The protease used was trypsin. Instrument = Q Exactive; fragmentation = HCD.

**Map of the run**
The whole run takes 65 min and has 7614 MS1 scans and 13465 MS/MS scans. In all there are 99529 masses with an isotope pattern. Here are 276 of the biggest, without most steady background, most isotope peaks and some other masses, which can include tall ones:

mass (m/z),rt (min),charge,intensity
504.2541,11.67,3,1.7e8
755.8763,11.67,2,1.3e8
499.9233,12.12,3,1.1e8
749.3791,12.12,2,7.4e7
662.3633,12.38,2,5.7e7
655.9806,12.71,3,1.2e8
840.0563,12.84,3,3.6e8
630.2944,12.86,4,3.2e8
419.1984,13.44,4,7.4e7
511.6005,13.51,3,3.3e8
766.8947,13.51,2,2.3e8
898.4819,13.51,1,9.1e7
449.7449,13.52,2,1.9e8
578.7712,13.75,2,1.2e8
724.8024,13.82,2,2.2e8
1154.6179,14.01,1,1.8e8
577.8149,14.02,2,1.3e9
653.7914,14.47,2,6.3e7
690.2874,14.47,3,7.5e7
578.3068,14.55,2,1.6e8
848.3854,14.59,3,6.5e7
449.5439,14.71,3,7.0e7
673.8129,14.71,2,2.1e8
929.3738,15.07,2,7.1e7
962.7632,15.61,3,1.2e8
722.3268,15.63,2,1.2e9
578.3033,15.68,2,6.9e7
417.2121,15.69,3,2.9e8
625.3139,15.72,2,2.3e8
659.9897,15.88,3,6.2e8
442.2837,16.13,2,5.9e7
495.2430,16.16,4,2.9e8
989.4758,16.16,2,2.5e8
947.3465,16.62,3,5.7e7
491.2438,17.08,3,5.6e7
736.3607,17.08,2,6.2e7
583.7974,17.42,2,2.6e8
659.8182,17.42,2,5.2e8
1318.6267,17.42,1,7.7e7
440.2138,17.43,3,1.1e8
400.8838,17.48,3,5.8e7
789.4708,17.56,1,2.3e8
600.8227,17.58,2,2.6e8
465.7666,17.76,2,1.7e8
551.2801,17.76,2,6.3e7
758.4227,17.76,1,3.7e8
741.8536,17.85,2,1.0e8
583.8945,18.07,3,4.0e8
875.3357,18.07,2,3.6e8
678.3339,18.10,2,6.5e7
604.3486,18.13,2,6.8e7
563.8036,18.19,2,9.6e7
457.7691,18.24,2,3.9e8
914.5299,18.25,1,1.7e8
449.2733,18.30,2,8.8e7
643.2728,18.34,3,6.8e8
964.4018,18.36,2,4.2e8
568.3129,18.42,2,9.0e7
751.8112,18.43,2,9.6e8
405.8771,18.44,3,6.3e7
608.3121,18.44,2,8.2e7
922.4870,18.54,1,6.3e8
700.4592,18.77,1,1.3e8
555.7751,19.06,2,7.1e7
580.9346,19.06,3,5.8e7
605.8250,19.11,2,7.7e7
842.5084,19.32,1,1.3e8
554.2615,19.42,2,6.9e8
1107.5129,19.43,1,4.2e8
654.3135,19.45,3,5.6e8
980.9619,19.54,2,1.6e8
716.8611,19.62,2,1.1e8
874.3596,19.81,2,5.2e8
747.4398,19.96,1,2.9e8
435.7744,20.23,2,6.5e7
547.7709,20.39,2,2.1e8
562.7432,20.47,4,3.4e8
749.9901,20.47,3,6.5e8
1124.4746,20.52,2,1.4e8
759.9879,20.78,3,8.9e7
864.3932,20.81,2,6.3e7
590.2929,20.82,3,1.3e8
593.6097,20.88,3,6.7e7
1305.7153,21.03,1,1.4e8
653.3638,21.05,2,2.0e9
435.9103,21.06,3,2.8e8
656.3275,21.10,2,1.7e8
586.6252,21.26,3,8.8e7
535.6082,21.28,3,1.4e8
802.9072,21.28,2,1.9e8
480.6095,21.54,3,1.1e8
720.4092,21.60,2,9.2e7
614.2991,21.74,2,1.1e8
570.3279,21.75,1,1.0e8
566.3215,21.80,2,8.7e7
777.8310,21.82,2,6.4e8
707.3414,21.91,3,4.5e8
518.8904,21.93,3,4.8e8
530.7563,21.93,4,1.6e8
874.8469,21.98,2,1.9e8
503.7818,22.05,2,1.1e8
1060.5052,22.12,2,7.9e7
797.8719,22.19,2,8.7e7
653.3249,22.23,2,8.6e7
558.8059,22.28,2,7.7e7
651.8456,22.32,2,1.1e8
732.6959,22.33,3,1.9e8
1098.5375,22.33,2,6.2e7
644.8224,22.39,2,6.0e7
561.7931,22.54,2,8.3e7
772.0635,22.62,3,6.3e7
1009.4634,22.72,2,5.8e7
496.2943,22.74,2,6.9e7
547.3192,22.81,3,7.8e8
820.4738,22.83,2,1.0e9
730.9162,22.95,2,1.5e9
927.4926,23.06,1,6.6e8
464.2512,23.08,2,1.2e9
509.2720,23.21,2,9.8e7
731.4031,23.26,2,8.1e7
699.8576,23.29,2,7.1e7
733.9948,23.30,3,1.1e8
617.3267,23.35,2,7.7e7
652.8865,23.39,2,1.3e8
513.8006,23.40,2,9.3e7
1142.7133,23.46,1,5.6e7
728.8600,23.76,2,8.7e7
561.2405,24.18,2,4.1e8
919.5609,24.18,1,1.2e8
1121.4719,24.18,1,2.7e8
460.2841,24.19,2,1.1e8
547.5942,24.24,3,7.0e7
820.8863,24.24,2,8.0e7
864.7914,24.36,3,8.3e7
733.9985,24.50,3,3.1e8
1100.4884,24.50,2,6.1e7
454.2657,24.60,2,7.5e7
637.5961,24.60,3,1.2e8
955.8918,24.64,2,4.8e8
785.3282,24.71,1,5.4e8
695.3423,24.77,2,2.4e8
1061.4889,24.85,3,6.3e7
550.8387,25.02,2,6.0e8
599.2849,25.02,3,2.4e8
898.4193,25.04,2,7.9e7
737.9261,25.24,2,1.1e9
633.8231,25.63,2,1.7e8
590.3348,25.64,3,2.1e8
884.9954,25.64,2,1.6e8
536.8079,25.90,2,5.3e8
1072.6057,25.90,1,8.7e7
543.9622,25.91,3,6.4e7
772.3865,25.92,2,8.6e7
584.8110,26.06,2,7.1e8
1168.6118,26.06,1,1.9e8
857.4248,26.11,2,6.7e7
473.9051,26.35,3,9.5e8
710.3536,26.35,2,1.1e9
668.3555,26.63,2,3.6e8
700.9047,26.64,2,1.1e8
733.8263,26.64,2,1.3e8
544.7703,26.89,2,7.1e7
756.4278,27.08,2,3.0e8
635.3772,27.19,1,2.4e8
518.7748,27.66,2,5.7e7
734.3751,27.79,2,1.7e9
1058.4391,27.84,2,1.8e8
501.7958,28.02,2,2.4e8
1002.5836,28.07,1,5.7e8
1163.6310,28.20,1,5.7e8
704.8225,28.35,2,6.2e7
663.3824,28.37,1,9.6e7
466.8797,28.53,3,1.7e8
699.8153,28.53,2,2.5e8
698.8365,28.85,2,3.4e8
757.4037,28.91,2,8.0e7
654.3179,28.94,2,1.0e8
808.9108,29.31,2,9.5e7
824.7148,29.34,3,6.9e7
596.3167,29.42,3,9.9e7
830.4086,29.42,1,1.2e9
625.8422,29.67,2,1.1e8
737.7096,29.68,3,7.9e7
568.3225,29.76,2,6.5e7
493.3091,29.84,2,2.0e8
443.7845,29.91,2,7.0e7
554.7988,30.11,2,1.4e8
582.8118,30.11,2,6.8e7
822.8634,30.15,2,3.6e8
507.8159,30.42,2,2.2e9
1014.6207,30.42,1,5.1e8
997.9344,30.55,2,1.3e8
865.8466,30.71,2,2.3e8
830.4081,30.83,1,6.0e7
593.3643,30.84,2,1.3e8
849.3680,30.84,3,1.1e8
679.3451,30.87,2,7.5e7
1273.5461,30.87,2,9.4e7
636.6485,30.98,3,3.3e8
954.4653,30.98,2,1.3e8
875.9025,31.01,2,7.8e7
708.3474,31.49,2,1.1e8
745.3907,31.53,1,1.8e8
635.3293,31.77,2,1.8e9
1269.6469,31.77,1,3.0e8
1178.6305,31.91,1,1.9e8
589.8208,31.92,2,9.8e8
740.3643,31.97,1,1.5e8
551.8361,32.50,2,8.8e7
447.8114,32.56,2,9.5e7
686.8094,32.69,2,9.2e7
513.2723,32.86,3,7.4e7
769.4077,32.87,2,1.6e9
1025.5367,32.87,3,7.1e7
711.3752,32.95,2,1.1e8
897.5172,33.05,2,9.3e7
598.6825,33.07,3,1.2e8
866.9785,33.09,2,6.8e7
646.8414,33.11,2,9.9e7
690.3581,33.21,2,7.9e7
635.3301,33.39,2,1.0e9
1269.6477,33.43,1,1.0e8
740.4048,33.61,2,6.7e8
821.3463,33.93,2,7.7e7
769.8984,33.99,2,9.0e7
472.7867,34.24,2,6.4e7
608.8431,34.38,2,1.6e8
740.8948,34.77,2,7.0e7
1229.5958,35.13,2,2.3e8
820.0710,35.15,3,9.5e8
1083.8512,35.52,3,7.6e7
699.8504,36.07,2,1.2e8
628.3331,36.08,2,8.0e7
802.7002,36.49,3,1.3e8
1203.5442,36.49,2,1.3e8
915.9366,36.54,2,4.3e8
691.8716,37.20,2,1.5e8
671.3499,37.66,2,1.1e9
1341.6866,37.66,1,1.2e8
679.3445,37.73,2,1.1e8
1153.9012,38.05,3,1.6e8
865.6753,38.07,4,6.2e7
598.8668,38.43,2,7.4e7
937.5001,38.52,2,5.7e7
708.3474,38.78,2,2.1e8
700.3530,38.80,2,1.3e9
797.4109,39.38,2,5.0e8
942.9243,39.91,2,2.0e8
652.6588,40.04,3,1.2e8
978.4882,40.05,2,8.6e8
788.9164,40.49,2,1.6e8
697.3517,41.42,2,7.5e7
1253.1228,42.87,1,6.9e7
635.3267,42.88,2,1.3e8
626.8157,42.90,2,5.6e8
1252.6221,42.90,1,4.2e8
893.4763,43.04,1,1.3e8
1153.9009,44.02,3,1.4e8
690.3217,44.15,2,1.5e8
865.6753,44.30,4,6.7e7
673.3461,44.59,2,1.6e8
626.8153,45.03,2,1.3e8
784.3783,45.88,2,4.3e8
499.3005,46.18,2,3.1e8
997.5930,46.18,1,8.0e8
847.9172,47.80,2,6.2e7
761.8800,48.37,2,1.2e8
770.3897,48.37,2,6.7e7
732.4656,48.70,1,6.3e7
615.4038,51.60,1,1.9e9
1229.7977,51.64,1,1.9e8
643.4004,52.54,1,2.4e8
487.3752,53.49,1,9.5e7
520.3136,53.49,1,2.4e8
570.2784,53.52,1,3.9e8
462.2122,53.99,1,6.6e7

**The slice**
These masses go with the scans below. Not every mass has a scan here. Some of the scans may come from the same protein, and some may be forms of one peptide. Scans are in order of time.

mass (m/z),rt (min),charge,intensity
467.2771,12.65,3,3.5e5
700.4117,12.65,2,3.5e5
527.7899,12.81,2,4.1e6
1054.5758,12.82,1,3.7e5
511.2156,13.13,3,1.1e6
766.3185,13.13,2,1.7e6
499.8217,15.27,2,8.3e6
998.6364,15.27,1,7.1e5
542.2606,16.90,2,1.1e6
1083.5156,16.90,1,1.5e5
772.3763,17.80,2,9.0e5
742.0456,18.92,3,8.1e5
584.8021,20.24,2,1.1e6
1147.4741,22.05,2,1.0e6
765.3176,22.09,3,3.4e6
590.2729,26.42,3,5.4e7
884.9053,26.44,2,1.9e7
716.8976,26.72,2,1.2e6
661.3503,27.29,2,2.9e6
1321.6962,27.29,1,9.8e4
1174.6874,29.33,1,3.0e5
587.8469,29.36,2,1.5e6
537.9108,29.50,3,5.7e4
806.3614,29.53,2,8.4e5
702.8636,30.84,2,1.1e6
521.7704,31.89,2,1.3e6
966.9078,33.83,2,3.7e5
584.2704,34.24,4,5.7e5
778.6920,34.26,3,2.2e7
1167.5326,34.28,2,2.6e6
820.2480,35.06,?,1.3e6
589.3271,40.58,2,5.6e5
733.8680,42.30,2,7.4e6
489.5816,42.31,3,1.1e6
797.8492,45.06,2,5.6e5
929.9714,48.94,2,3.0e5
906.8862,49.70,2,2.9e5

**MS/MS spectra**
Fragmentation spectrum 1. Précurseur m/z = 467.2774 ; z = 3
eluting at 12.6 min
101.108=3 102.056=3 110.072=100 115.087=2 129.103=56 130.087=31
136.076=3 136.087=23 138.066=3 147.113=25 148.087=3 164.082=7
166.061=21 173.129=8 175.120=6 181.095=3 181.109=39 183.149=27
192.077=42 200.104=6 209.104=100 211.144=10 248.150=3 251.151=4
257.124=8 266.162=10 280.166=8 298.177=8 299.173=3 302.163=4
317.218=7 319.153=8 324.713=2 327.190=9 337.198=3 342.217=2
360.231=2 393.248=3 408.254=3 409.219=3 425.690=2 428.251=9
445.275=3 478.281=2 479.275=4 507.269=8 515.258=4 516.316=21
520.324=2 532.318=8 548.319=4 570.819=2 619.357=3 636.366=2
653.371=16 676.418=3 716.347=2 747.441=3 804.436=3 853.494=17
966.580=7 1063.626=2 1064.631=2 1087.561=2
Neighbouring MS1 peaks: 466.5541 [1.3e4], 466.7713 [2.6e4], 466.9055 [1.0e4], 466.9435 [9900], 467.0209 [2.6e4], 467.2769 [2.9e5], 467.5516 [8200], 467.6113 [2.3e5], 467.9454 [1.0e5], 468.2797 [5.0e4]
Best hit: AHKPLSIHAQGIK
Certainty: 0.99
Ion assignments: 101.108 is imm(K), 110.072 is imm(H), 129.103 is y1-H2O, 130.087 is y1-NH3, 147.113 is y1, 181.109 is a2, 183.149 is int(PL-CO), 200.104 is int(AQ), 209.104 is b2, 211.144 is int(PL), 251.151 is int(IH), 257.124 is int(AQG), 266.162 is int(HK), 280.166 is int(PLS-H2O), 298.177 is int(PLS), 299.173 is int(QGI), 317.218 is y3, 327.190 is y6++, 337.198 is b3, 409.219 is int(SIHA), 428.251 is y4-NH3, 445.275 is y4, 478.281 is b9++, 516.316 is y5, 532.318 is y10++, 548.319 is int(PLSIH), 570.819 is b11++, 619.357 is int(PLSIHA), 653.371 is y6, 747.441 is b7, 853.494 is y8, 966.580 is y9, 1063.626 is y10, 1064.631 is y10 isotope

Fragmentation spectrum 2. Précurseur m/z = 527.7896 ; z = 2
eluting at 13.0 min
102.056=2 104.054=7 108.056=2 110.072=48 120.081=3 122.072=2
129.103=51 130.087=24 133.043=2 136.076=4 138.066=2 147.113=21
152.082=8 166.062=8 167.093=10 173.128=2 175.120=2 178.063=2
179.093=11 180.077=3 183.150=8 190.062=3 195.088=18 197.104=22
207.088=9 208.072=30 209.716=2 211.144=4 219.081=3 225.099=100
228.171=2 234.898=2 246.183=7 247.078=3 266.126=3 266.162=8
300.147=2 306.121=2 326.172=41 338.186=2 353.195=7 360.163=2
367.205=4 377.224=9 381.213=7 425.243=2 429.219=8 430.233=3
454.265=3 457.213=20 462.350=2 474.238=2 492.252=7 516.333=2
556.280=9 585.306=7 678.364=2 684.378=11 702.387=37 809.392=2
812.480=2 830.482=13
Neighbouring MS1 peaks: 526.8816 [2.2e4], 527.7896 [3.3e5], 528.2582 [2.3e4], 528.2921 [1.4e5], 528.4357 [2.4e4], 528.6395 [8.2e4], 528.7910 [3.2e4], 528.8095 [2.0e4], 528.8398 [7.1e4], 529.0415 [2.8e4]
Best hit: SHKPLDMVK
Certainty: 0.99
Ion assignments: 104.054 is imm(M), 110.072 is imm(H), 129.103 is y1-H2O, 130.087 is y1-NH3, 147.113 is y1, 183.150 is int(PL-CO), 197.104 is a2, 207.088 is b2-H2O, 211.144 is int(PL), 219.081 is int(DM-CO), 225.099 is b2, 228.171 is y2-H2O, 246.183 is y2, 247.078 is int(DM), 266.162 is int(HK), 326.172 is int(PLD), 353.195 is b3, 377.224 is y3, 454.265 is int(KPLD), 457.213 is int(PLDM), 474.238 is y4-H2O, 492.252 is y4, 556.280 is int(PLDMV), 678.364 is b6, 684.378 is y6-H2O, 702.387 is y6, 809.392 is b7, 812.480 is y7-H2O, 830.482 is y7

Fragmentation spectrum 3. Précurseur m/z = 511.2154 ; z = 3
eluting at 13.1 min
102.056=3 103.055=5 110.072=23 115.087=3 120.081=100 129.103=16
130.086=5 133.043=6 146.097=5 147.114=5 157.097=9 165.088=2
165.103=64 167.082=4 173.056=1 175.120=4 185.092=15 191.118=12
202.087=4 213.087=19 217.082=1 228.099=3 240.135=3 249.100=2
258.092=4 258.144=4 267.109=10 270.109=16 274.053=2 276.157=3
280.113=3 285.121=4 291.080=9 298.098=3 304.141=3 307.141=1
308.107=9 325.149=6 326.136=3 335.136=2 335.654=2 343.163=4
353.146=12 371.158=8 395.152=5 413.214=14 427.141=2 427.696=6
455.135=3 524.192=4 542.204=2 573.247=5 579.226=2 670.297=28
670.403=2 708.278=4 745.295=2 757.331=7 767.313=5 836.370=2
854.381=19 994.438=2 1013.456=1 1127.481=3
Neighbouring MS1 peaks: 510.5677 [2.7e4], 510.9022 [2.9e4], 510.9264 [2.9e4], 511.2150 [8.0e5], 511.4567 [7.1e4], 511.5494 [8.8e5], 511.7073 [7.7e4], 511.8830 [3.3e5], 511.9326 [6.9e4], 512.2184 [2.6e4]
Best hit: FC(+57.02)PDGTPSPC(+57.02)HEK
Certainty: 0.99
Ion assignments: 102.056 is imm(E), 110.072 is imm(H), 120.081 is imm(F), 129.103 is y1-H2O, 130.086 is y1-NH3, 133.043 is imm(C(cam)), 147.114 is y1, 157.097 is int(PS-CO), 167.082 is int(PS-H2O), 173.056 is int(DG), 185.092 is int(PS), 213.087 is int(PD), 249.100 is int(HE-H2O), 258.092 is int(C(+57.02)P), 258.144 is y2-H2O, 267.109 is int(HE), 270.109 is int(PDG), 276.157 is y2, 280.113 is a2, 298.098 is int(C(+57.02)H), 308.107 is b2, 335.654 is y5++, 343.163 is int(GTPS), 371.158 is int(PDGT), 395.152 is int(PC(+57.02)H), 413.214 is y3, 427.141 is int(C(+57.02)HE), 427.696 is y7++, 524.192 is int(PC(+57.02)HE), 573.247 is y4, 670.297 is y5, 708.278 is int(PSPC(+57.02)HE), 757.331 is y6, 836.370 is y7-H2O, 854.381 is y7, 994.438 is y9-H2O, 1127.481 is y10

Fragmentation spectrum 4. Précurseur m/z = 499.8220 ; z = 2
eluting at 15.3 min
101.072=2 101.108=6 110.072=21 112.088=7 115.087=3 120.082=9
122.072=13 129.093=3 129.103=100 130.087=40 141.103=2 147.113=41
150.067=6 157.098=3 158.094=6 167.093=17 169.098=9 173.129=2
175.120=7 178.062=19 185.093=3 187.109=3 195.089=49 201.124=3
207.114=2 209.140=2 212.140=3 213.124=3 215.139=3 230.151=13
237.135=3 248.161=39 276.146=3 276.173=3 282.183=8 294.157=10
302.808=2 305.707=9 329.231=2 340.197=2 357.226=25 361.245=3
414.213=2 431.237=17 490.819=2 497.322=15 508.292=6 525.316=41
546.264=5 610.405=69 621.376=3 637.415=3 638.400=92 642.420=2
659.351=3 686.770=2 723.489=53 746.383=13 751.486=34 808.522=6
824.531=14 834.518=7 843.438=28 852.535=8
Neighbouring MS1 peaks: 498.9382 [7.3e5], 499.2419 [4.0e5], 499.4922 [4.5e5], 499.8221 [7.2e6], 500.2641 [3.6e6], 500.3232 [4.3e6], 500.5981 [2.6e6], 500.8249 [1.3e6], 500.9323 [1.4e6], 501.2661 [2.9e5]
Best hit: LSRPAIITK
Certainty: 0.99
Ion assignments: 101.108 is imm(K), 112.088 is imm(R-NH3), 129.103 is y1-H2O, 130.087 is y1-NH3, 147.113 is y1, 173.129 is a2, 201.124 is b2, 230.151 is y2-H2O, 248.161 is y2, 282.183 is int(PAI), 329.231 is a3, 340.197 is b3-NH3, 357.226 is b3, 361.245 is y3, 490.819 is parent-H2O++, 497.322 is a5, 508.292 is b5-NH3, 525.316 is b5, 610.405 is a6, 621.376 is b6-NH3, 638.400 is b6, 642.420 is y6, 723.489 is a7, 751.486 is b7, 834.518 is b8-H2O, 852.535 is b8

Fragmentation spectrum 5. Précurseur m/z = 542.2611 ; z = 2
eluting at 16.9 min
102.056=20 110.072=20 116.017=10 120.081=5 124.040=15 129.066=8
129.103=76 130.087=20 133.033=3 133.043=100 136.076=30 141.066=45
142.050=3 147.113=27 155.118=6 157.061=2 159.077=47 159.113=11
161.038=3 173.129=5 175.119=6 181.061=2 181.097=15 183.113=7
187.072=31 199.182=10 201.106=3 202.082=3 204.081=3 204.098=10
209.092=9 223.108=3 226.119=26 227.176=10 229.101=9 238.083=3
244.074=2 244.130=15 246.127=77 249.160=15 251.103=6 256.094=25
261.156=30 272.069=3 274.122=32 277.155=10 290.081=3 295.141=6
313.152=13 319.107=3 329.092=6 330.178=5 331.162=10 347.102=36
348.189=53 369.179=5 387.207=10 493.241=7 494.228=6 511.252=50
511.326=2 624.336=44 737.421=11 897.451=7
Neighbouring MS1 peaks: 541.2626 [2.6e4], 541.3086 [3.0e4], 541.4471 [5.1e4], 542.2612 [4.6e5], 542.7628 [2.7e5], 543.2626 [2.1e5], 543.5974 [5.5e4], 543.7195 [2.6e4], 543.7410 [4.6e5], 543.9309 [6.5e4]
Best hit: GEC(+57.02)IIYSNK
Certainty: 0.99
Ion assignments: 102.056 is imm(E), 129.103 is y1-H2O, 130.087 is y1-NH3, 133.043 is imm(C(cam)), 136.076 is imm(Y), 147.113 is y1, 159.077 is a2, 187.072 is b2, 244.130 is y2-NH3, 261.156 is y2, 319.107 is a3, 329.092 is b3-H2O, 330.178 is y3-H2O, 331.162 is y3-NH3, 347.102 is b3, 348.189 is y3, 387.207 is int(C(+57.02)II), 493.241 is y4-H2O, 494.228 is y4-NH3, 511.252 is y4, 624.336 is y5, 737.421 is y6, 897.451 is y7

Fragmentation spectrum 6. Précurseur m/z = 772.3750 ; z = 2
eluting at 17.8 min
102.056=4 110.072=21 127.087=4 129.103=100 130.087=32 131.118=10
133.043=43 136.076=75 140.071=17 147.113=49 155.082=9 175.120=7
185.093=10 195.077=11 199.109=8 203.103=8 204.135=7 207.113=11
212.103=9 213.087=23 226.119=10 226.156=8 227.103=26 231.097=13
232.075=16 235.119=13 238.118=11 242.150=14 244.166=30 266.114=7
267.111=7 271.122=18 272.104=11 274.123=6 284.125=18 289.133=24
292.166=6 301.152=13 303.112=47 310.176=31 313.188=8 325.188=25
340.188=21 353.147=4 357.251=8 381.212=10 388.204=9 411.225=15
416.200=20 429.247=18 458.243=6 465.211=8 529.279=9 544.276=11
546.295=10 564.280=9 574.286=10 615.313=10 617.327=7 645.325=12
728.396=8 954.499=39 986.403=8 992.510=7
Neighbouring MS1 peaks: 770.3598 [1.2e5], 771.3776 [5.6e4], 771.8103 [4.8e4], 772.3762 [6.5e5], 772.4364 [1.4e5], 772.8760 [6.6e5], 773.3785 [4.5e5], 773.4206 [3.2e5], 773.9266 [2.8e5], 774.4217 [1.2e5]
Best hit: ETAC(+57.02)KPEIAYAYK
Certainty: 0.99
Ion assignments: 102.056 is a1, 129.103 is y1-H2O, 130.087 is y1-NH3, 133.043 is imm(C(cam)), 136.076 is imm(Y), 147.113 is y1, 203.103 is a2, 213.087 is b2-H2O, 231.097 is b2, 284.125 is b3-H2O, 292.166 is y2-H2O, 310.176 is y2, 340.188 is int(PEI), 381.212 is y3, 411.225 is int(PEIA), 544.276 is y4, 574.286 is int(PEIAY), 615.313 is y5, 645.325 is int(PEIAYA), 728.396 is y6, 954.499 is y8

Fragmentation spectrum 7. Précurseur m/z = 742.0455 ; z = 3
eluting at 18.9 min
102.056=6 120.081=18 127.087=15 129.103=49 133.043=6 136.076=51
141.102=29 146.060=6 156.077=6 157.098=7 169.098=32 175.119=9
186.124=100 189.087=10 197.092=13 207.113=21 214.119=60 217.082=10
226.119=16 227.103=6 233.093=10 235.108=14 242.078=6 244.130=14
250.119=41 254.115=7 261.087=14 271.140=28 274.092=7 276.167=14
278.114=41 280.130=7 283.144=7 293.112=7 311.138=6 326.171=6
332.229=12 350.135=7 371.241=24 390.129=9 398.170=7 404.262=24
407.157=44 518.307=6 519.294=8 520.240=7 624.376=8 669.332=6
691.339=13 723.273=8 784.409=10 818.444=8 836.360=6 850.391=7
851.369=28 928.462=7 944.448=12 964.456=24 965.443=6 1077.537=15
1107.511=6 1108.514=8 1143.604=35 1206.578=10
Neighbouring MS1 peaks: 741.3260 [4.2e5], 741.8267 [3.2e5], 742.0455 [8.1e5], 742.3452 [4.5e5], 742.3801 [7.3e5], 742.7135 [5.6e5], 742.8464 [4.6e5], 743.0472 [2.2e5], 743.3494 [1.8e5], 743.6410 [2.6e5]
Best hit: NVGVSFYADKPEVTQEQK(+57.02)K
Certainty: 0.40
Could also be: another sequence or form (prob. 0.60)
Ion assignments: 102.056 is imm(E), 120.081 is imm(F), 129.103 is y1-H2O, 136.076 is imm(Y), 186.124 is a2, 197.092 is b2-NH3, 214.119 is b2, 226.119 is int(GVS-H2O), 244.130 is int(GVS), 254.115 is b3-NH3, 271.140 is b3, 326.171 is int(PEV), 332.229 is y2, 350.135 is int(YAD), 398.170 is int(SFY), 818.444 is y6, 1143.604 is y9

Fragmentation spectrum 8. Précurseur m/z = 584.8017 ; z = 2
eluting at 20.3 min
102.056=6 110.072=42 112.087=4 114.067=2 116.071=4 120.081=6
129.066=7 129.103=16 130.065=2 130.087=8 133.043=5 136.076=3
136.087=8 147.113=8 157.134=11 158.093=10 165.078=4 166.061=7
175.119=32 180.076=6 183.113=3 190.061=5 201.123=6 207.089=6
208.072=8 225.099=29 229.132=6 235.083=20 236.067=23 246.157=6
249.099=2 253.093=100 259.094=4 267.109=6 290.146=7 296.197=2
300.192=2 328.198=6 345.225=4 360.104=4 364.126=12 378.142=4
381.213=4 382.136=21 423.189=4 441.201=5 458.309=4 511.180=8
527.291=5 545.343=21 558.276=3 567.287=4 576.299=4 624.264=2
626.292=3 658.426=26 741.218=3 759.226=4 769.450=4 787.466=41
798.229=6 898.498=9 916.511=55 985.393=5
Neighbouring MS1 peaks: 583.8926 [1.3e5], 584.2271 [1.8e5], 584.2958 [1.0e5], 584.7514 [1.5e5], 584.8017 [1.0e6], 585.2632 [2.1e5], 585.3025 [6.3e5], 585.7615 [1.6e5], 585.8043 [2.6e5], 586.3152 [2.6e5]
Best hit: DHEELSLVAR
Certainty: 0.99
Ion assignments: 102.056 is imm(E), 110.072 is imm(H), 112.087 is imm(R-NH3), 158.093 is y1-NH3, 175.119 is y1, 183.113 is int(LS-H2O), 201.123 is int(LS), 225.099 is a2, 229.132 is y2-NH3, 235.083 is b2-H2O, 246.157 is y2, 249.099 is int(HE-H2O), 253.093 is b2, 259.094 is int(EE), 267.109 is int(HE), 300.192 is int(SLV), 328.198 is y3-NH3, 345.225 is y3, 364.126 is b3-H2O, 382.136 is b3, 458.309 is y4, 511.180 is b4, 527.291 is y9++, 545.343 is y5, 624.264 is b5, 658.426 is y6, 787.466 is y7, 898.498 is y8-H2O, 916.511 is y8

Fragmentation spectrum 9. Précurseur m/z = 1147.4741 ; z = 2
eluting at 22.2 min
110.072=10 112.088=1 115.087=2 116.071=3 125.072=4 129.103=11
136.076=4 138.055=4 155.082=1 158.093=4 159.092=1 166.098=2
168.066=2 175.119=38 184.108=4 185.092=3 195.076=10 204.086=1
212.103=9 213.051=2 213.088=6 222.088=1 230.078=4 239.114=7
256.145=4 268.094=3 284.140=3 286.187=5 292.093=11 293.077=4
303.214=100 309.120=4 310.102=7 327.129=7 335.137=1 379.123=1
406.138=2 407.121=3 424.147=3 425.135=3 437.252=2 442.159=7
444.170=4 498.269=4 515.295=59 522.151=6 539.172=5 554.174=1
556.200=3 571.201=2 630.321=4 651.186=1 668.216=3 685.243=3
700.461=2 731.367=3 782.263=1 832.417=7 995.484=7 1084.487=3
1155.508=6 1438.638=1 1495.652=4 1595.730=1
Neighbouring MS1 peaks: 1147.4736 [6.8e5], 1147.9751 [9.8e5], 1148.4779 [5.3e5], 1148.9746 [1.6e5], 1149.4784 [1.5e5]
Best hit: NPDNDENGPWC(+57.02)YTTDPDKR
Certainty: 0.98
Ion assignments: 112.088 is imm(R-NH3), 136.076 is imm(Y), 155.082 is int(GP), 158.093 is y1-NH3, 159.092 is imm(W), 175.119 is y1, 184.108 is a2, 185.092 is int(PD-CO), 195.076 is b2-NH3, 212.103 is b2, 213.088 is int(PD), 230.078 is int(DN), 256.145 is int(PW-CO), 284.140 is int(PW), 286.187 is y2-NH3, 303.214 is y2, 309.120 is b3-H2O, 310.102 is b3-NH3, 327.129 is b3, 424.147 is b4-NH3, 442.159 is int(PDND), 444.170 is int(PWC(+57.02)), 498.269 is y4-NH3, 515.295 is y4, 539.172 is b5-NH3, 556.200 is b5, 571.201 is int(PDNDE), 630.321 is y5, 668.216 is b6-NH3, 685.243 is b6, 731.367 is y6, 782.263 is b7-NH3, 832.417 is y7, 995.484 is y8, 1155.508 is y9, 1438.638 is y11, 1495.652 is y12

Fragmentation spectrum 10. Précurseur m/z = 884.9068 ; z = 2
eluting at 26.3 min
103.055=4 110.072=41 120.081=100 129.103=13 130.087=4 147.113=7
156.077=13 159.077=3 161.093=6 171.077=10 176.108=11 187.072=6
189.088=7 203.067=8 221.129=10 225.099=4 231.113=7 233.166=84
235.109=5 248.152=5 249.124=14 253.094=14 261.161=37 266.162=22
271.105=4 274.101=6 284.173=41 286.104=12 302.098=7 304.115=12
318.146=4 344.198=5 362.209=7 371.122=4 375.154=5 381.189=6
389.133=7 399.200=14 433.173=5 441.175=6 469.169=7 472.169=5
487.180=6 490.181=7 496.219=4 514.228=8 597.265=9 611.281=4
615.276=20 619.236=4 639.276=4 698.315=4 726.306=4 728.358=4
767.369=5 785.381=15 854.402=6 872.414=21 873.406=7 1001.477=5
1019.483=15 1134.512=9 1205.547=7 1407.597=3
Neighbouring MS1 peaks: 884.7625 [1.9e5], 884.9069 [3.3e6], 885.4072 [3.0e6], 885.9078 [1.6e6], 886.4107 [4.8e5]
Best hit: IFTSDADFSGITDDHK
Certainty: 0.99
Ion assignments: 110.072 is imm(H), 120.081 is imm(F), 129.103 is y1-H2O, 130.087 is y1-NH3, 147.113 is y1, 159.077 is int(DA-CO), 161.093 is int(TS-CO), 171.077 is int(TS-H2O), 187.072 is int(DA), 189.088 is int(TS), 203.067 is int(SD), 221.129 is int(FT-CO), 225.099 is int(DH-CO), 231.113 is int(FT-H2O), 233.166 is a2, 235.109 is int(FS), 249.124 is int(FT), 253.094 is int(DH), 261.161 is b2, 266.162 is y2-H2O, 284.173 is y2, 286.104 is int(TSD-H2O), 302.098 is int(DAD), 304.115 is int(TSD), 344.198 is b3-H2O, 362.209 is b3, 375.154 is int(TSDA), 381.189 is y3-H2O, 389.133 is int(SDAD), 399.200 is y3, 469.169 is int(TDDH), 496.219 is y4-H2O, 514.228 is y4, 597.265 is y5-H2O, 615.276 is y5, 728.358 is y6, 767.369 is y7-H2O, 785.381 is y7, 854.402 is y8-H2O, 872.414 is y8, 1001.477 is y9-H2O, 1019.483 is y9, 1134.512 is y10, 1205.547 is y11, 1407.597 is y13

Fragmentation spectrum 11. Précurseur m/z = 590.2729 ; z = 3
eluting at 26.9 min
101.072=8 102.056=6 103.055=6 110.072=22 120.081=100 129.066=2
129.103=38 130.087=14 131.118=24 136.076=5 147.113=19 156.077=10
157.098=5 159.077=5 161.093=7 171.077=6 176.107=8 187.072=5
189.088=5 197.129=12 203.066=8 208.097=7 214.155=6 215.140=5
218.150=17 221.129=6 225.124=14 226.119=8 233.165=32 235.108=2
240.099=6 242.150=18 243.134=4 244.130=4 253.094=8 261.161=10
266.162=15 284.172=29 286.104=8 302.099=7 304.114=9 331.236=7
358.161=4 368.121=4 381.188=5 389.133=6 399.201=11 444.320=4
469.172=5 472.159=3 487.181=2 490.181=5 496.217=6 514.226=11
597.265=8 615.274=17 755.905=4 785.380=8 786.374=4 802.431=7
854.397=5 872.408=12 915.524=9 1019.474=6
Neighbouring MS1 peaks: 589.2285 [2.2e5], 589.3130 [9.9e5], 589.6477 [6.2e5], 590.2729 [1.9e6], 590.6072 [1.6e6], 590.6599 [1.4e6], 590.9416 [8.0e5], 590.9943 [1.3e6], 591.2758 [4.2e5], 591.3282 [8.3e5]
Same neutral mass as scan 10, in a different charge state. Recurring here: that scan's y1, y2, y3, y4, y5, y7, y8 and y9.
Best hit: IFTSDADFSGITDDHK
Certainty: 0.99
Ion assignments: 110.072 is imm(H), 120.081 is imm(F), 129.103 is y1-H2O, 130.087 is y1-NH3, 147.113 is y1, 159.077 is int(DA-CO), 161.093 is int(TS-CO), 171.077 is int(TS-H2O), 187.072 is int(DA), 189.088 is int(TS), 197.129 is int(IT-H2O), 203.066 is int(SD), 215.140 is int(IT), 233.165 is a2, 235.108 is int(FS), 253.094 is int(DH), 261.161 is b2, 266.162 is y2-H2O, 284.172 is y2, 286.104 is int(TSD-H2O), 302.099 is int(DAD), 304.114 is int(TSD), 368.121 is int(DDH), 381.188 is y3-H2O, 389.133 is int(SDAD), 399.201 is y3, 469.172 is int(TDDH), 496.217 is y4-H2O, 514.226 is y4, 597.265 is y5-H2O, 615.274 is y5, 785.380 is y7, 854.397 is y8-H2O, 872.408 is y8, 1019.474 is y9

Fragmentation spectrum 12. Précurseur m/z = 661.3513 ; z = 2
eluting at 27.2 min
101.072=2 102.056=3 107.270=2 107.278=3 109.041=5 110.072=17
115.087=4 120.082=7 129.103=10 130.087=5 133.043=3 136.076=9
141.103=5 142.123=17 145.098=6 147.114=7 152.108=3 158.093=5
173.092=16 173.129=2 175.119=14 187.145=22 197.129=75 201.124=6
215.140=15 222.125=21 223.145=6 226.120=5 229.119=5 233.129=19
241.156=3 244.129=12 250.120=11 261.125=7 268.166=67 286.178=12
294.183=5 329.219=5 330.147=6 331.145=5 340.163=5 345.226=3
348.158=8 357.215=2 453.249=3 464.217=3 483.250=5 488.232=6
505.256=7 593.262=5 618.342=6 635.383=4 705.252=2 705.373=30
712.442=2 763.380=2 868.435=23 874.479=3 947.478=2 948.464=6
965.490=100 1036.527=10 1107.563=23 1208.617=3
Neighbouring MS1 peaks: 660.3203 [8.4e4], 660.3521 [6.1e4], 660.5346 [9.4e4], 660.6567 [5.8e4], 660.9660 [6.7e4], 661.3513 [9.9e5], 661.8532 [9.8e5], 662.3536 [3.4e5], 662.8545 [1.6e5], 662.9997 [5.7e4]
Best hit: ITAAPYSLC(+57.02)GLR
Certainty: 0.99
Ion assignments: 133.043 is imm(C(cam)), 136.076 is imm(Y), 145.098 is int(TA-CO), 158.093 is y1-NH3, 173.092 is int(TA), 173.129 is int(SL-CO), 175.119 is y1, 187.145 is a2, 197.129 is b2-H2O, 201.124 is int(SL), 215.140 is b2, 226.120 is int(TAA-H2O), 233.129 is int(PY-CO), 244.129 is int(TAA), 261.125 is int(PY), 268.166 is b3-H2O, 286.178 is b3, 329.219 is a4, 330.147 is int(PYS-H2O), 331.145 is int(LC(+57.02)G), 345.226 is y3, 348.158 is int(PYS), 357.215 is b4, 483.250 is y8++, 488.232 is y4-NH3, 505.256 is y4, 618.342 is y5, 705.373 is y6, 868.435 is y7, 947.478 is y8-H2O, 948.464 is y8-NH3, 965.490 is y8, 1036.527 is y9, 1107.563 is y10, 1208.617 is y11

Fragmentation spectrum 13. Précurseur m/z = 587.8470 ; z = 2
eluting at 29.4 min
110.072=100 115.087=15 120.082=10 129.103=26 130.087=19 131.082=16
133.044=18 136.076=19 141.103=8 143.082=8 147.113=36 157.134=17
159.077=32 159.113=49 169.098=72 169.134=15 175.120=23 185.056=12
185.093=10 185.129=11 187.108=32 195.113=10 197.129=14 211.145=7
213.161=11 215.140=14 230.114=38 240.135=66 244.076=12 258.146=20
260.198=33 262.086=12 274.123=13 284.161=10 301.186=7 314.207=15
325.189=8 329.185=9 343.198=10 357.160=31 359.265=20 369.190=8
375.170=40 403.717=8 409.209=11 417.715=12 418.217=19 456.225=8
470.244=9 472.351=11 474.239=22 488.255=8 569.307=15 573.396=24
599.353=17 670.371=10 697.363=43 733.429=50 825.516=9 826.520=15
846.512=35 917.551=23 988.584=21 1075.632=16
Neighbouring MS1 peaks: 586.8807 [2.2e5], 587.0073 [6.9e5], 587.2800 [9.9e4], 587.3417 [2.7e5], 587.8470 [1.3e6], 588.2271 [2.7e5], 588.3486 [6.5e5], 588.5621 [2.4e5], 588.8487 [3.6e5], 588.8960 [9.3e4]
Best hit: VSAALC(+57.02)TLVLK
Certainty: 0.99
Ion assignments: 115.087 is int(AA-CO), 129.103 is y1-H2O, 130.087 is y1-NH3, 131.082 is int(SA-CO), 133.044 is imm(C(cam)), 143.082 is int(AA), 147.113 is y1, 157.134 is int(AL-CO), 159.077 is int(SA), 159.113 is a2, 169.098 is b2-H2O, 185.129 is int(AL), 187.108 is b2, 197.129 is int(TL-H2O), 213.161 is int(LV), 215.140 is int(TL), 230.114 is int(SAA), 240.135 is b3-H2O, 244.076 is int(C(+57.02)T-H2O), 258.146 is b3, 260.198 is y2, 262.086 is int(C(+57.02)T), 274.123 is int(LC(+57.02)), 301.186 is a4, 314.207 is int(TLV), 329.185 is b4, 343.198 is int(SAAL), 357.160 is int(LC(+57.02)T-H2O), 359.265 is y3, 375.170 is int(LC(+57.02)T), 472.351 is y4, 474.239 is int(C(+57.02)TLV), 488.255 is int(LC(+57.02)TL), 573.396 is y5, 733.429 is y6, 846.512 is y7, 917.551 is y8, 988.584 is y9
Probable second peptide in the scan: RPDSLQHVLLPVLDR, charge 3, m/z 586.67; its peaks: 175.120 is y1, 369.190 is b3, 456.225 is b4, 569.307 is b5, 599.353 is y5, 697.363 is b6, 825.516 is y7

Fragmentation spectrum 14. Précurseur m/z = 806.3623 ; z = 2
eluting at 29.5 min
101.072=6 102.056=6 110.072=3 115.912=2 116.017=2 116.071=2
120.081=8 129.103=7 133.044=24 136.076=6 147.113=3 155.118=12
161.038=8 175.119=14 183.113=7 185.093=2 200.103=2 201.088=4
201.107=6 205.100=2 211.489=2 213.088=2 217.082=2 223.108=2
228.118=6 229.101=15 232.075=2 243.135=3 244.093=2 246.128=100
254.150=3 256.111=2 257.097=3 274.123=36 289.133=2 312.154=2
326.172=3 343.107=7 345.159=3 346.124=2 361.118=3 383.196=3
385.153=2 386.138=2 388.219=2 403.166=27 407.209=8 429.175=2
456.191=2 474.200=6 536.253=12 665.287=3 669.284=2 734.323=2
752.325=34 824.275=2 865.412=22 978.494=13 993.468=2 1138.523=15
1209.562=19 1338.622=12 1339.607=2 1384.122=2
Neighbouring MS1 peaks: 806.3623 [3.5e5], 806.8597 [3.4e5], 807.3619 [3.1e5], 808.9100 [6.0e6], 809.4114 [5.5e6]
Best hit: C(+57.02)LEAC(+57.02)LISEETMR
Certainty: 0.99
Ion assignments: 102.056 is imm(E), 133.044 is a1, 175.119 is y1, 201.088 is int(EA), 217.082 is int(SE), 232.075 is int(AC(+57.02)), 243.135 is int(LE), 246.128 is a2, 256.111 is b2-H2O, 274.123 is b2, 289.133 is y2-NH3, 343.107 is int(EAC(+57.02)-H2O), 345.159 is int(AC(+57.02)L), 346.124 is int(SEE), 361.118 is int(EAC(+57.02)), 385.153 is b3-H2O, 403.166 is b3, 407.209 is y3, 456.191 is b4-H2O, 474.200 is b4, 536.253 is y4, 665.287 is y5, 734.323 is y6-H2O, 752.325 is y6, 865.412 is y7, 978.494 is y8, 1138.523 is y9, 1209.562 is y10, 1338.622 is y11

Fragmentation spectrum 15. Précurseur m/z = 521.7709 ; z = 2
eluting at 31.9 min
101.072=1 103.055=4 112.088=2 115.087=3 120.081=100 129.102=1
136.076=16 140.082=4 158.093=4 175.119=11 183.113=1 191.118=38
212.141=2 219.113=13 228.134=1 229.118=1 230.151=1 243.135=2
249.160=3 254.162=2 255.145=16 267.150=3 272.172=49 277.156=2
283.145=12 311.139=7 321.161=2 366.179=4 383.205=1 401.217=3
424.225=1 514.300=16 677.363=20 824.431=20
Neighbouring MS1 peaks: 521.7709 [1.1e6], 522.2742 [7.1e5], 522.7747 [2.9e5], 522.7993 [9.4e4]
Best hit: AFFYLEPR
Certainty: 0.99
Ion assignments: 112.088 is imm(R-NH3), 120.081 is imm(F), 136.076 is imm(Y), 158.093 is y1-NH3, 175.119 is y1, 191.118 is a2, 219.113 is b2, 243.135 is int(LE), 249.160 is int(YL-CO), 254.162 is y2-H2O, 255.145 is y2-NH3, 272.172 is y2, 277.156 is int(YL), 283.145 is int(FY-CO), 311.139 is int(FY), 366.179 is b3, 383.205 is y3-H2O, 401.217 is y3, 424.225 is int(FYL), 514.300 is y4, 677.363 is y5, 824.431 is y6

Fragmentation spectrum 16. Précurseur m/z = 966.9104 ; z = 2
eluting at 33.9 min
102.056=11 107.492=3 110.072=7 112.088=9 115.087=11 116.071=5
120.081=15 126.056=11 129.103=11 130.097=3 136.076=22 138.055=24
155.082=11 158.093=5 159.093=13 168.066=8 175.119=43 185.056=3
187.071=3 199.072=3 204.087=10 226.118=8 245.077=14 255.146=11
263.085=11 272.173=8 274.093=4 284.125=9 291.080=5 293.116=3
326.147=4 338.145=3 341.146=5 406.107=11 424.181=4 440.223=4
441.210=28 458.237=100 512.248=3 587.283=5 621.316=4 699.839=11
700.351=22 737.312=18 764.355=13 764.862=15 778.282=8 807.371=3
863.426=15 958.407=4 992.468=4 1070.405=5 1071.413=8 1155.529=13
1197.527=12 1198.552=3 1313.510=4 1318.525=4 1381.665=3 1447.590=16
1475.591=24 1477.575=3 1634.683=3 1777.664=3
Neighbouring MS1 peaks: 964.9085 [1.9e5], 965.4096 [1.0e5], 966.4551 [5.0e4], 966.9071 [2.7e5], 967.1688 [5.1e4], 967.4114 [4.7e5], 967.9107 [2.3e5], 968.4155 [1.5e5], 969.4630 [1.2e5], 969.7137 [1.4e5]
Best hit: C(+39.99)FDESRYEYLEPGER
Certainty: 0.75
Could also be: another sequence or form (prob. 0.25)
Ion assignments: 102.056 is imm(E), 112.088 is imm(R-NH3), 120.081 is imm(F), 136.076 is imm(Y), 155.082 is int(PG), 158.093 is y1-NH3, 175.119 is y1, 187.071 is int(GE), 245.077 is int(DE), 263.085 is a2, 284.125 is int(EPG), 291.080 is b2, 293.116 is int(YE), 406.107 is b3, 440.223 is y4-H2O, 441.210 is y4-NH3, 458.237 is y4, 587.283 is y5, 699.839 is y11++, 764.355 is y12++, 764.862 is y12++ isotope, 778.282 is b6, 863.426 is y7, 958.407 is parent-NH3++, 992.468 is y8, 1070.405 is b8, 1155.529 is y9, 1447.590 is a11, 1475.591 is b11

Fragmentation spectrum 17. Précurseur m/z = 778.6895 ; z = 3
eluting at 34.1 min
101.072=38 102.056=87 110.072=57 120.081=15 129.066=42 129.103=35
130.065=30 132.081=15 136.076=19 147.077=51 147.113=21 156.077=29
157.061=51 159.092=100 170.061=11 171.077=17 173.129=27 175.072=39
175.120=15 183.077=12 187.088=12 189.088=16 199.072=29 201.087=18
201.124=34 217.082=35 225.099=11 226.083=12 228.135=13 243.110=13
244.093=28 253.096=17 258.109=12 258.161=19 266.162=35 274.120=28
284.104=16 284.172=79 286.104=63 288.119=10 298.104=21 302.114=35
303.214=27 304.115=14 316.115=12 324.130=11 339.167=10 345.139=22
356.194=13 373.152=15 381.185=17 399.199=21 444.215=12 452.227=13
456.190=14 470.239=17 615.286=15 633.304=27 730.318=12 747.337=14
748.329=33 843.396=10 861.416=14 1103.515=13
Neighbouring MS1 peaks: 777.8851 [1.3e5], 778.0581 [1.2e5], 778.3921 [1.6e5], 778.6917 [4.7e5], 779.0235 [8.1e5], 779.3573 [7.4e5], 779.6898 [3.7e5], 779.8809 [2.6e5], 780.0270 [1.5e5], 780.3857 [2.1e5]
Best hit: SSEADWVTDQLNQINYADHK
Certainty: 0.90
Ion assignments: 101.072 is imm(Q), 102.056 is imm(E), 110.072 is imm(H), 129.103 is y1-H2O, 136.076 is imm(Y), 147.077 is a2, 147.113 is y1, 157.061 is b2-H2O, 159.092 is imm(W), 175.072 is b2, 266.162 is y2-H2O, 284.172 is y2, 286.104 is b3-H2O, 288.119 is int(SEA), 298.104 is int(EAD-H2O), 304.115 is b3, 316.115 is int(EAD), 324.130 is int(ADH), 345.139 is int(TDQ), 356.194 is int(QLN), 373.152 is int(ADW), 381.185 is y3-H2O, 399.199 is y3, 452.227 is y4-H2O, 470.239 is y4, 615.286 is y5-H2O, 633.304 is y5, 730.318 is y6-NH3, 747.337 is y6, 843.396 is y7-NH3

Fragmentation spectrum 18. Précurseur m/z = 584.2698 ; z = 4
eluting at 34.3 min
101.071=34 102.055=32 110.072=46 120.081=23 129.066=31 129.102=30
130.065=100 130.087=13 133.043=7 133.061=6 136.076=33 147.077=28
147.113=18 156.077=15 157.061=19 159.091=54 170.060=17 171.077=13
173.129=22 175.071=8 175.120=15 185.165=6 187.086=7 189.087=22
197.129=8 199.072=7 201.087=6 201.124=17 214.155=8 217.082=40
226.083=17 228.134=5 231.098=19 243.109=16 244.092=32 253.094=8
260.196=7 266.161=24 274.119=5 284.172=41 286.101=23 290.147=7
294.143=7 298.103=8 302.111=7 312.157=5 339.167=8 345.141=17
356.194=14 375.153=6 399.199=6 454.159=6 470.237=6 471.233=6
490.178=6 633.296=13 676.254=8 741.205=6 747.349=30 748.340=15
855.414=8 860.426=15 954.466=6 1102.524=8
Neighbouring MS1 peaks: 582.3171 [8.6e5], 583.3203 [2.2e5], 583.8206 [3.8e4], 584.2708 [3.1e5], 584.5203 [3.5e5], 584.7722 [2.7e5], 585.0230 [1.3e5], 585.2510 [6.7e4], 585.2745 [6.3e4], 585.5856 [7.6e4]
The same neutral mass as scan 17, at another charge and at about the same time. The peaks in common include scan 17's b2, y1, y2, y3, y4, y5 and y6.
Best hit: SSEADWVTDQLNQINYADHK
Certainty: 0.99
Ion assignments: 101.071 is imm(Q), 102.055 is imm(E), 110.072 is imm(H), 129.102 is y1-H2O, 130.087 is y1-NH3, 136.076 is imm(Y), 147.077 is a2, 147.113 is y1, 157.061 is b2-H2O, 159.091 is imm(W), 175.071 is b2, 266.161 is y2-H2O, 284.172 is y2, 286.101 is b3-H2O, 345.141 is int(TDQ), 356.194 is int(QLN), 375.153 is b4, 399.199 is y3, 470.237 is y4, 490.178 is b5, 633.296 is y5, 676.254 is b6, 747.349 is y6, 860.426 is y7, 1102.524 is y9

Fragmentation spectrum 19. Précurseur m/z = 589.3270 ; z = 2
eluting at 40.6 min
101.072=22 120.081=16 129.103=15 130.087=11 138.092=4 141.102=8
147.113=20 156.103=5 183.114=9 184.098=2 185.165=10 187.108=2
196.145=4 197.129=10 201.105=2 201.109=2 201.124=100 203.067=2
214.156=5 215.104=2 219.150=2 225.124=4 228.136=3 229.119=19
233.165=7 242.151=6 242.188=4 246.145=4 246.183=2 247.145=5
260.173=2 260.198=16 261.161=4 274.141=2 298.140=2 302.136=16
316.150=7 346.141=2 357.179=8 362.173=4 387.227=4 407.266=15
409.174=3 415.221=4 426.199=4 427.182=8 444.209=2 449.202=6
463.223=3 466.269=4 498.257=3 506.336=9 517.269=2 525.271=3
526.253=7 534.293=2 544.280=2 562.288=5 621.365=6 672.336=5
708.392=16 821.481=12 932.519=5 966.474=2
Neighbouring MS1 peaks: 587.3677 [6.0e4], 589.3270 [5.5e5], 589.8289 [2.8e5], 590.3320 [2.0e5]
Best hit: DLQLSDVFLK
Certainty: 0.99
Ion assignments: 101.072 is imm(Q), 120.081 is imm(F), 129.103 is y1-H2O, 130.087 is y1-NH3, 147.113 is y1, 187.108 is int(DV-CO), 201.124 is a2, 203.067 is int(SD), 214.156 is int(LQ-CO), 215.104 is int(DV), 219.150 is int(VF-CO), 229.119 is b2, 233.165 is int(FL-CO), 242.151 is int(LQ), 242.188 is y2-H2O, 247.145 is int(VF), 260.198 is y2, 261.161 is int(FL), 298.140 is int(LSD-H2O), 302.136 is int(SDV), 316.150 is int(LSD), 357.179 is b3, 362.173 is int(DVF), 407.266 is y3, 415.221 is int(LSDV), 444.209 is int(QLSD), 449.202 is int(SDVF), 466.269 is y8-H2O++, 506.336 is y4, 621.365 is y5, 708.392 is y6, 821.481 is y7, 932.519 is y8-NH3

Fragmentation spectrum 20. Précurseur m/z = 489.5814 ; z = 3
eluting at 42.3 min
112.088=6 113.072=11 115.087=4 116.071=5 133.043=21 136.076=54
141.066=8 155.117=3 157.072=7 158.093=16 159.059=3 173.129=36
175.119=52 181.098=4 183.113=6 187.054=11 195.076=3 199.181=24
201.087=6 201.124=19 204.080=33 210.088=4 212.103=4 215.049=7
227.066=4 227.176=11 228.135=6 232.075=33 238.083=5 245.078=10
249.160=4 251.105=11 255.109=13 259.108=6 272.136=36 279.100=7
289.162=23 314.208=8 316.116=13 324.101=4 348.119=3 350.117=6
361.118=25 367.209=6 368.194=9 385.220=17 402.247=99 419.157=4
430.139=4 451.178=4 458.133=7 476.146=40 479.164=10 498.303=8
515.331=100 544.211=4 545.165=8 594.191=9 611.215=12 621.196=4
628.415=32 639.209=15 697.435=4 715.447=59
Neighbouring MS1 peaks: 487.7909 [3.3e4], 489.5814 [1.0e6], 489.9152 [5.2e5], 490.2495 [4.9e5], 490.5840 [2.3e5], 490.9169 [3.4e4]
Best hit: C(+57.02)AEDYLSLILNR
Certainty: 0.99
Ion assignments: 112.088 is imm(R-NH3), 133.043 is a1, 136.076 is imm(Y), 158.093 is y1-NH3, 173.129 is int(LS-CO), 175.119 is y1, 183.113 is int(LS-H2O), 199.181 is int(LI-CO), 201.087 is int(AE), 201.124 is int(LS), 204.080 is a2, 227.066 is int(ED-H2O), 227.176 is int(LI), 228.135 is int(LN), 232.075 is b2, 245.078 is int(ED), 251.105 is int(DY-CO), 272.136 is y2-NH3, 279.100 is int(DY), 289.162 is y2, 314.208 is int(LSL), 316.116 is int(AED), 361.118 is b3, 385.220 is y3-NH3, 402.247 is y3, 458.133 is b4-H2O, 476.146 is b4, 498.303 is y4-NH3, 515.331 is y4, 611.215 is a5, 621.196 is b5-H2O, 628.415 is y5, 639.209 is b5, 697.435 is y6-H2O, 715.447 is y6

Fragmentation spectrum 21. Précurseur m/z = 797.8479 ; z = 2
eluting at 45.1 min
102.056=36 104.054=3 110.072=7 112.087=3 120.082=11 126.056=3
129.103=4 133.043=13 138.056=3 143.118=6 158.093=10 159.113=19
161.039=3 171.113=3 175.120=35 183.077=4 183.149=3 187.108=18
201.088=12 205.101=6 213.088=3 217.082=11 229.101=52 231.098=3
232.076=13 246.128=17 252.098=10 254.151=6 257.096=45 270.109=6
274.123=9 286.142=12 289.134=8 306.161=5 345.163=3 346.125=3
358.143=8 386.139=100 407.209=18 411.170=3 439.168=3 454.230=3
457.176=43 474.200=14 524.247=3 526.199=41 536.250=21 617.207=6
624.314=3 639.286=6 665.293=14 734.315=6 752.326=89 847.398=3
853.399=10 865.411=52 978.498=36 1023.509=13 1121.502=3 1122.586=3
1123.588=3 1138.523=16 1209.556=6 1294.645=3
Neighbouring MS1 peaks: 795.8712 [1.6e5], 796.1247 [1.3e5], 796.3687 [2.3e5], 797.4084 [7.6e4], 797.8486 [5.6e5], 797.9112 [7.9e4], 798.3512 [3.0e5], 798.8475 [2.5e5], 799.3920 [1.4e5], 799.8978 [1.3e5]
Against scan 14, the neutral mass is about 17.03 Da lighter. Recurring here: scan 14's y3, y4, y5, y6, y7, y8, y9 and y10. Shifted by that mass: scan 14's b2 to 257.096, b3 to 386.139, b4 to 457.176.
Best hit: C(+39.99)LEAC(+57.02)LISEETMR
Certainty: 0.75
Could also be: another sequence or form (prob. 0.25)
Ion assignments: 102.056 is imm(E), 104.054 is imm(M), 112.087 is imm(R-NH3), 133.043 is imm(C(cam)), 158.093 is y1-NH3, 175.120 is y1, 183.077 is int(EA-H2O), 201.088 is int(EA), 213.088 is int(ET-H2O), 217.082 is int(SE), 229.101 is a2, 231.098 is int(ET), 232.076 is int(AC(+57.02)), 246.128 is int(C(+57.02)L-CO), 257.096 is b2, 274.123 is int(C(+57.02)L), 289.134 is y2-NH3, 306.161 is y2, 345.163 is int(AC(+57.02)L), 346.125 is int(SEE), 358.143 is a3, 386.139 is b3, 407.209 is y3, 439.168 is b4-H2O, 457.176 is b4, 474.200 is int(LEAC(+57.02)), 536.250 is y4, 617.207 is b5, 665.293 is y5, 734.315 is y6-H2O, 752.326 is y6, 847.398 is y7-H2O, 865.411 is y7, 978.498 is y8, 1121.502 is y9-NH3, 1138.523 is y9, 1209.556 is y10

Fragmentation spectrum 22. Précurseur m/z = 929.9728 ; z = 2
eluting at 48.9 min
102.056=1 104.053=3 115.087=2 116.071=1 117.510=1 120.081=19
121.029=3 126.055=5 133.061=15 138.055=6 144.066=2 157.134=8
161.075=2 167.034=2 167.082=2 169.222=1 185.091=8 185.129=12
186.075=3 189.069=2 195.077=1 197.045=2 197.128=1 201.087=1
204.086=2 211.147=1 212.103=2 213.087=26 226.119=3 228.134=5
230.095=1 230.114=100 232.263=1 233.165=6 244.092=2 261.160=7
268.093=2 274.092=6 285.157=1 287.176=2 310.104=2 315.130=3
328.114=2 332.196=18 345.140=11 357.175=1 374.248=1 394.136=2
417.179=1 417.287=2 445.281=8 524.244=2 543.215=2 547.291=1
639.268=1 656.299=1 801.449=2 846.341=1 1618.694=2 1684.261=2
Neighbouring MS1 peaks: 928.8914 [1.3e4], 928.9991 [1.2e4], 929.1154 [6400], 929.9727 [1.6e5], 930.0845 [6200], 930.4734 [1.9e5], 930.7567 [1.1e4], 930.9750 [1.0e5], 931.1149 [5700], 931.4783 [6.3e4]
Best hit: AIFILNEANNLGMLDPN
Certainty: 0.90
Ion assignments: 102.056 is imm(E), 104.053 is imm(M), 120.081 is imm(F), 133.061 is y1, 157.134 is a2, 161.075 is int(GM-CO), 185.129 is b2, 189.069 is int(GM), 201.087 is int(EA), 212.103 is y2-H2O, 213.087 is y2-NH3, 228.134 is int(LN), 230.114 is y2, 233.165 is int(IF-CO), 244.092 is int(NE), 261.160 is int(IF), 285.157 is int(NLG), 315.130 is int(NEA), 328.114 is y3-NH3, 332.196 is b3, 345.140 is y3, 357.175 is int(LNE), 417.179 is int(GMLD), 417.287 is a4, 445.281 is b4, 801.449 is b7

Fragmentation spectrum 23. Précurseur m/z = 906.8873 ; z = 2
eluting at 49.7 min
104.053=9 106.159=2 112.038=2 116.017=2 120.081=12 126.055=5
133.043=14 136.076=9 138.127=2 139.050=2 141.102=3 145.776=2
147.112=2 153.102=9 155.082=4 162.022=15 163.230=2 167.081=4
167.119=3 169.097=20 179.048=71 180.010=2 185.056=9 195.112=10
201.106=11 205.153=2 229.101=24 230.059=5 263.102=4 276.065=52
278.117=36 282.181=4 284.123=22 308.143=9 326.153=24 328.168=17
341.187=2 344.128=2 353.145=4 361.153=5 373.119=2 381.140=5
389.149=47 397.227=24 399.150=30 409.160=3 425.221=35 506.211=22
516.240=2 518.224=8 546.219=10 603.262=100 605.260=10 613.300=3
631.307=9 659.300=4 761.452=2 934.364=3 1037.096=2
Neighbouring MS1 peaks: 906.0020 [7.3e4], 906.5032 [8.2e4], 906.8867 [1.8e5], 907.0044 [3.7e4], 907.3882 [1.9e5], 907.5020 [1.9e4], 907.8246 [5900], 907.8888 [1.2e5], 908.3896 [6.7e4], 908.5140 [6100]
Best hit: C(+57.02)DLYPGEDFLPPMVC(+57.02)
Certainty: 0.99
Ion assignments: 104.053 is imm(M), 120.081 is imm(F), 133.043 is a1, 136.076 is imm(Y), 155.082 is int(PG), 167.119 is int(PP-CO), 179.048 is y1, 195.112 is int(PP), 201.106 is int(PM-CO), 229.101 is int(PM), 263.102 is int(DF), 276.065 is b2, 278.117 is y2, 284.123 is int(PGE), 326.153 is int(PPM), 328.168 is int(PMV), 361.153 is a3, 389.149 is b3, 399.150 is int(PGED), 409.160 is y3, 425.221 is int(PPMV), 506.211 is y4, 546.219 is int(PGEDF), 603.262 is y5, 659.300 is int(PGEDFL)

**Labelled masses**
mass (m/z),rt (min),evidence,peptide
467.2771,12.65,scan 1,AHKPLSIHAQGIK
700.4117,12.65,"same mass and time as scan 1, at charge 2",AHKPLSIHAQGIK
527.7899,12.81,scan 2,SHKPLDMVK
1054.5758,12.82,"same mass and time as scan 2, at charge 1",SHKPLDMVK
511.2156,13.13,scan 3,FC(+57.02)PDGTPSPC(+57.02)HEK
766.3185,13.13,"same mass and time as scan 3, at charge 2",FC(+57.02)PDGTPSPC(+57.02)HEK
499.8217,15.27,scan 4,LSRPAIITK
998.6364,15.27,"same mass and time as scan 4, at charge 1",LSRPAIITK
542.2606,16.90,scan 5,GEC(+57.02)IIYSNK
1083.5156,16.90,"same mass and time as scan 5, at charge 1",GEC(+57.02)IIYSNK
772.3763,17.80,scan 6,ETAC(+57.02)KPEIAYAYK
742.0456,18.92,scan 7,NVGVSFYADKPEVTQEQK(+57.02)K (only a guess)
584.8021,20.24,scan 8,DHEELSLVAR
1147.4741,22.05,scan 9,NPDNDENGPWC(+57.02)YTTDPDKR
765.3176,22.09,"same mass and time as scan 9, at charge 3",NPDNDENGPWC(+57.02)YTTDPDKR
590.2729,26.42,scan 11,IFTSDADFSGITDDHK
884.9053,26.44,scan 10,IFTSDADFSGITDDHK
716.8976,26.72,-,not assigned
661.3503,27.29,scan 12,ITAAPYSLC(+57.02)GLR
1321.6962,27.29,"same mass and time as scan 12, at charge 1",ITAAPYSLC(+57.02)GLR
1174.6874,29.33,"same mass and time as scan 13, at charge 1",VSAALC(+57.02)TLVLK
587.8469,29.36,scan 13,VSAALC(+57.02)TLVLK
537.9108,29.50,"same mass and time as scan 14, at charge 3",C(+57.02)LEAC(+57.02)LISEETMR
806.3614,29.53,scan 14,C(+57.02)LEAC(+57.02)LISEETMR
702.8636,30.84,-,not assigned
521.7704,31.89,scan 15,AFFYLEPR
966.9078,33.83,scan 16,C(+39.99)FDESRYEYLEPGER (uncertain)
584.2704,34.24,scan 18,SSEADWVTDQLNQINYADHK
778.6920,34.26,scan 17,SSEADWVTDQLNQINYADHK
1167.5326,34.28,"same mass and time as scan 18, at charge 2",SSEADWVTDQLNQINYADHK
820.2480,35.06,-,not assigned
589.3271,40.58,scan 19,DLQLSDVFLK
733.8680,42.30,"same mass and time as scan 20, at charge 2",C(+57.02)AEDYLSLILNR
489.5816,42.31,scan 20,C(+57.02)AEDYLSLILNR
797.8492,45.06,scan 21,C(+39.99)LEAC(+57.02)LISEETMR (uncertain)
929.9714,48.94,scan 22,AIFILNEANNLGMLDPN
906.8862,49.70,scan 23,C(+57.02)DLYPGEDFLPPMVC(+57.02)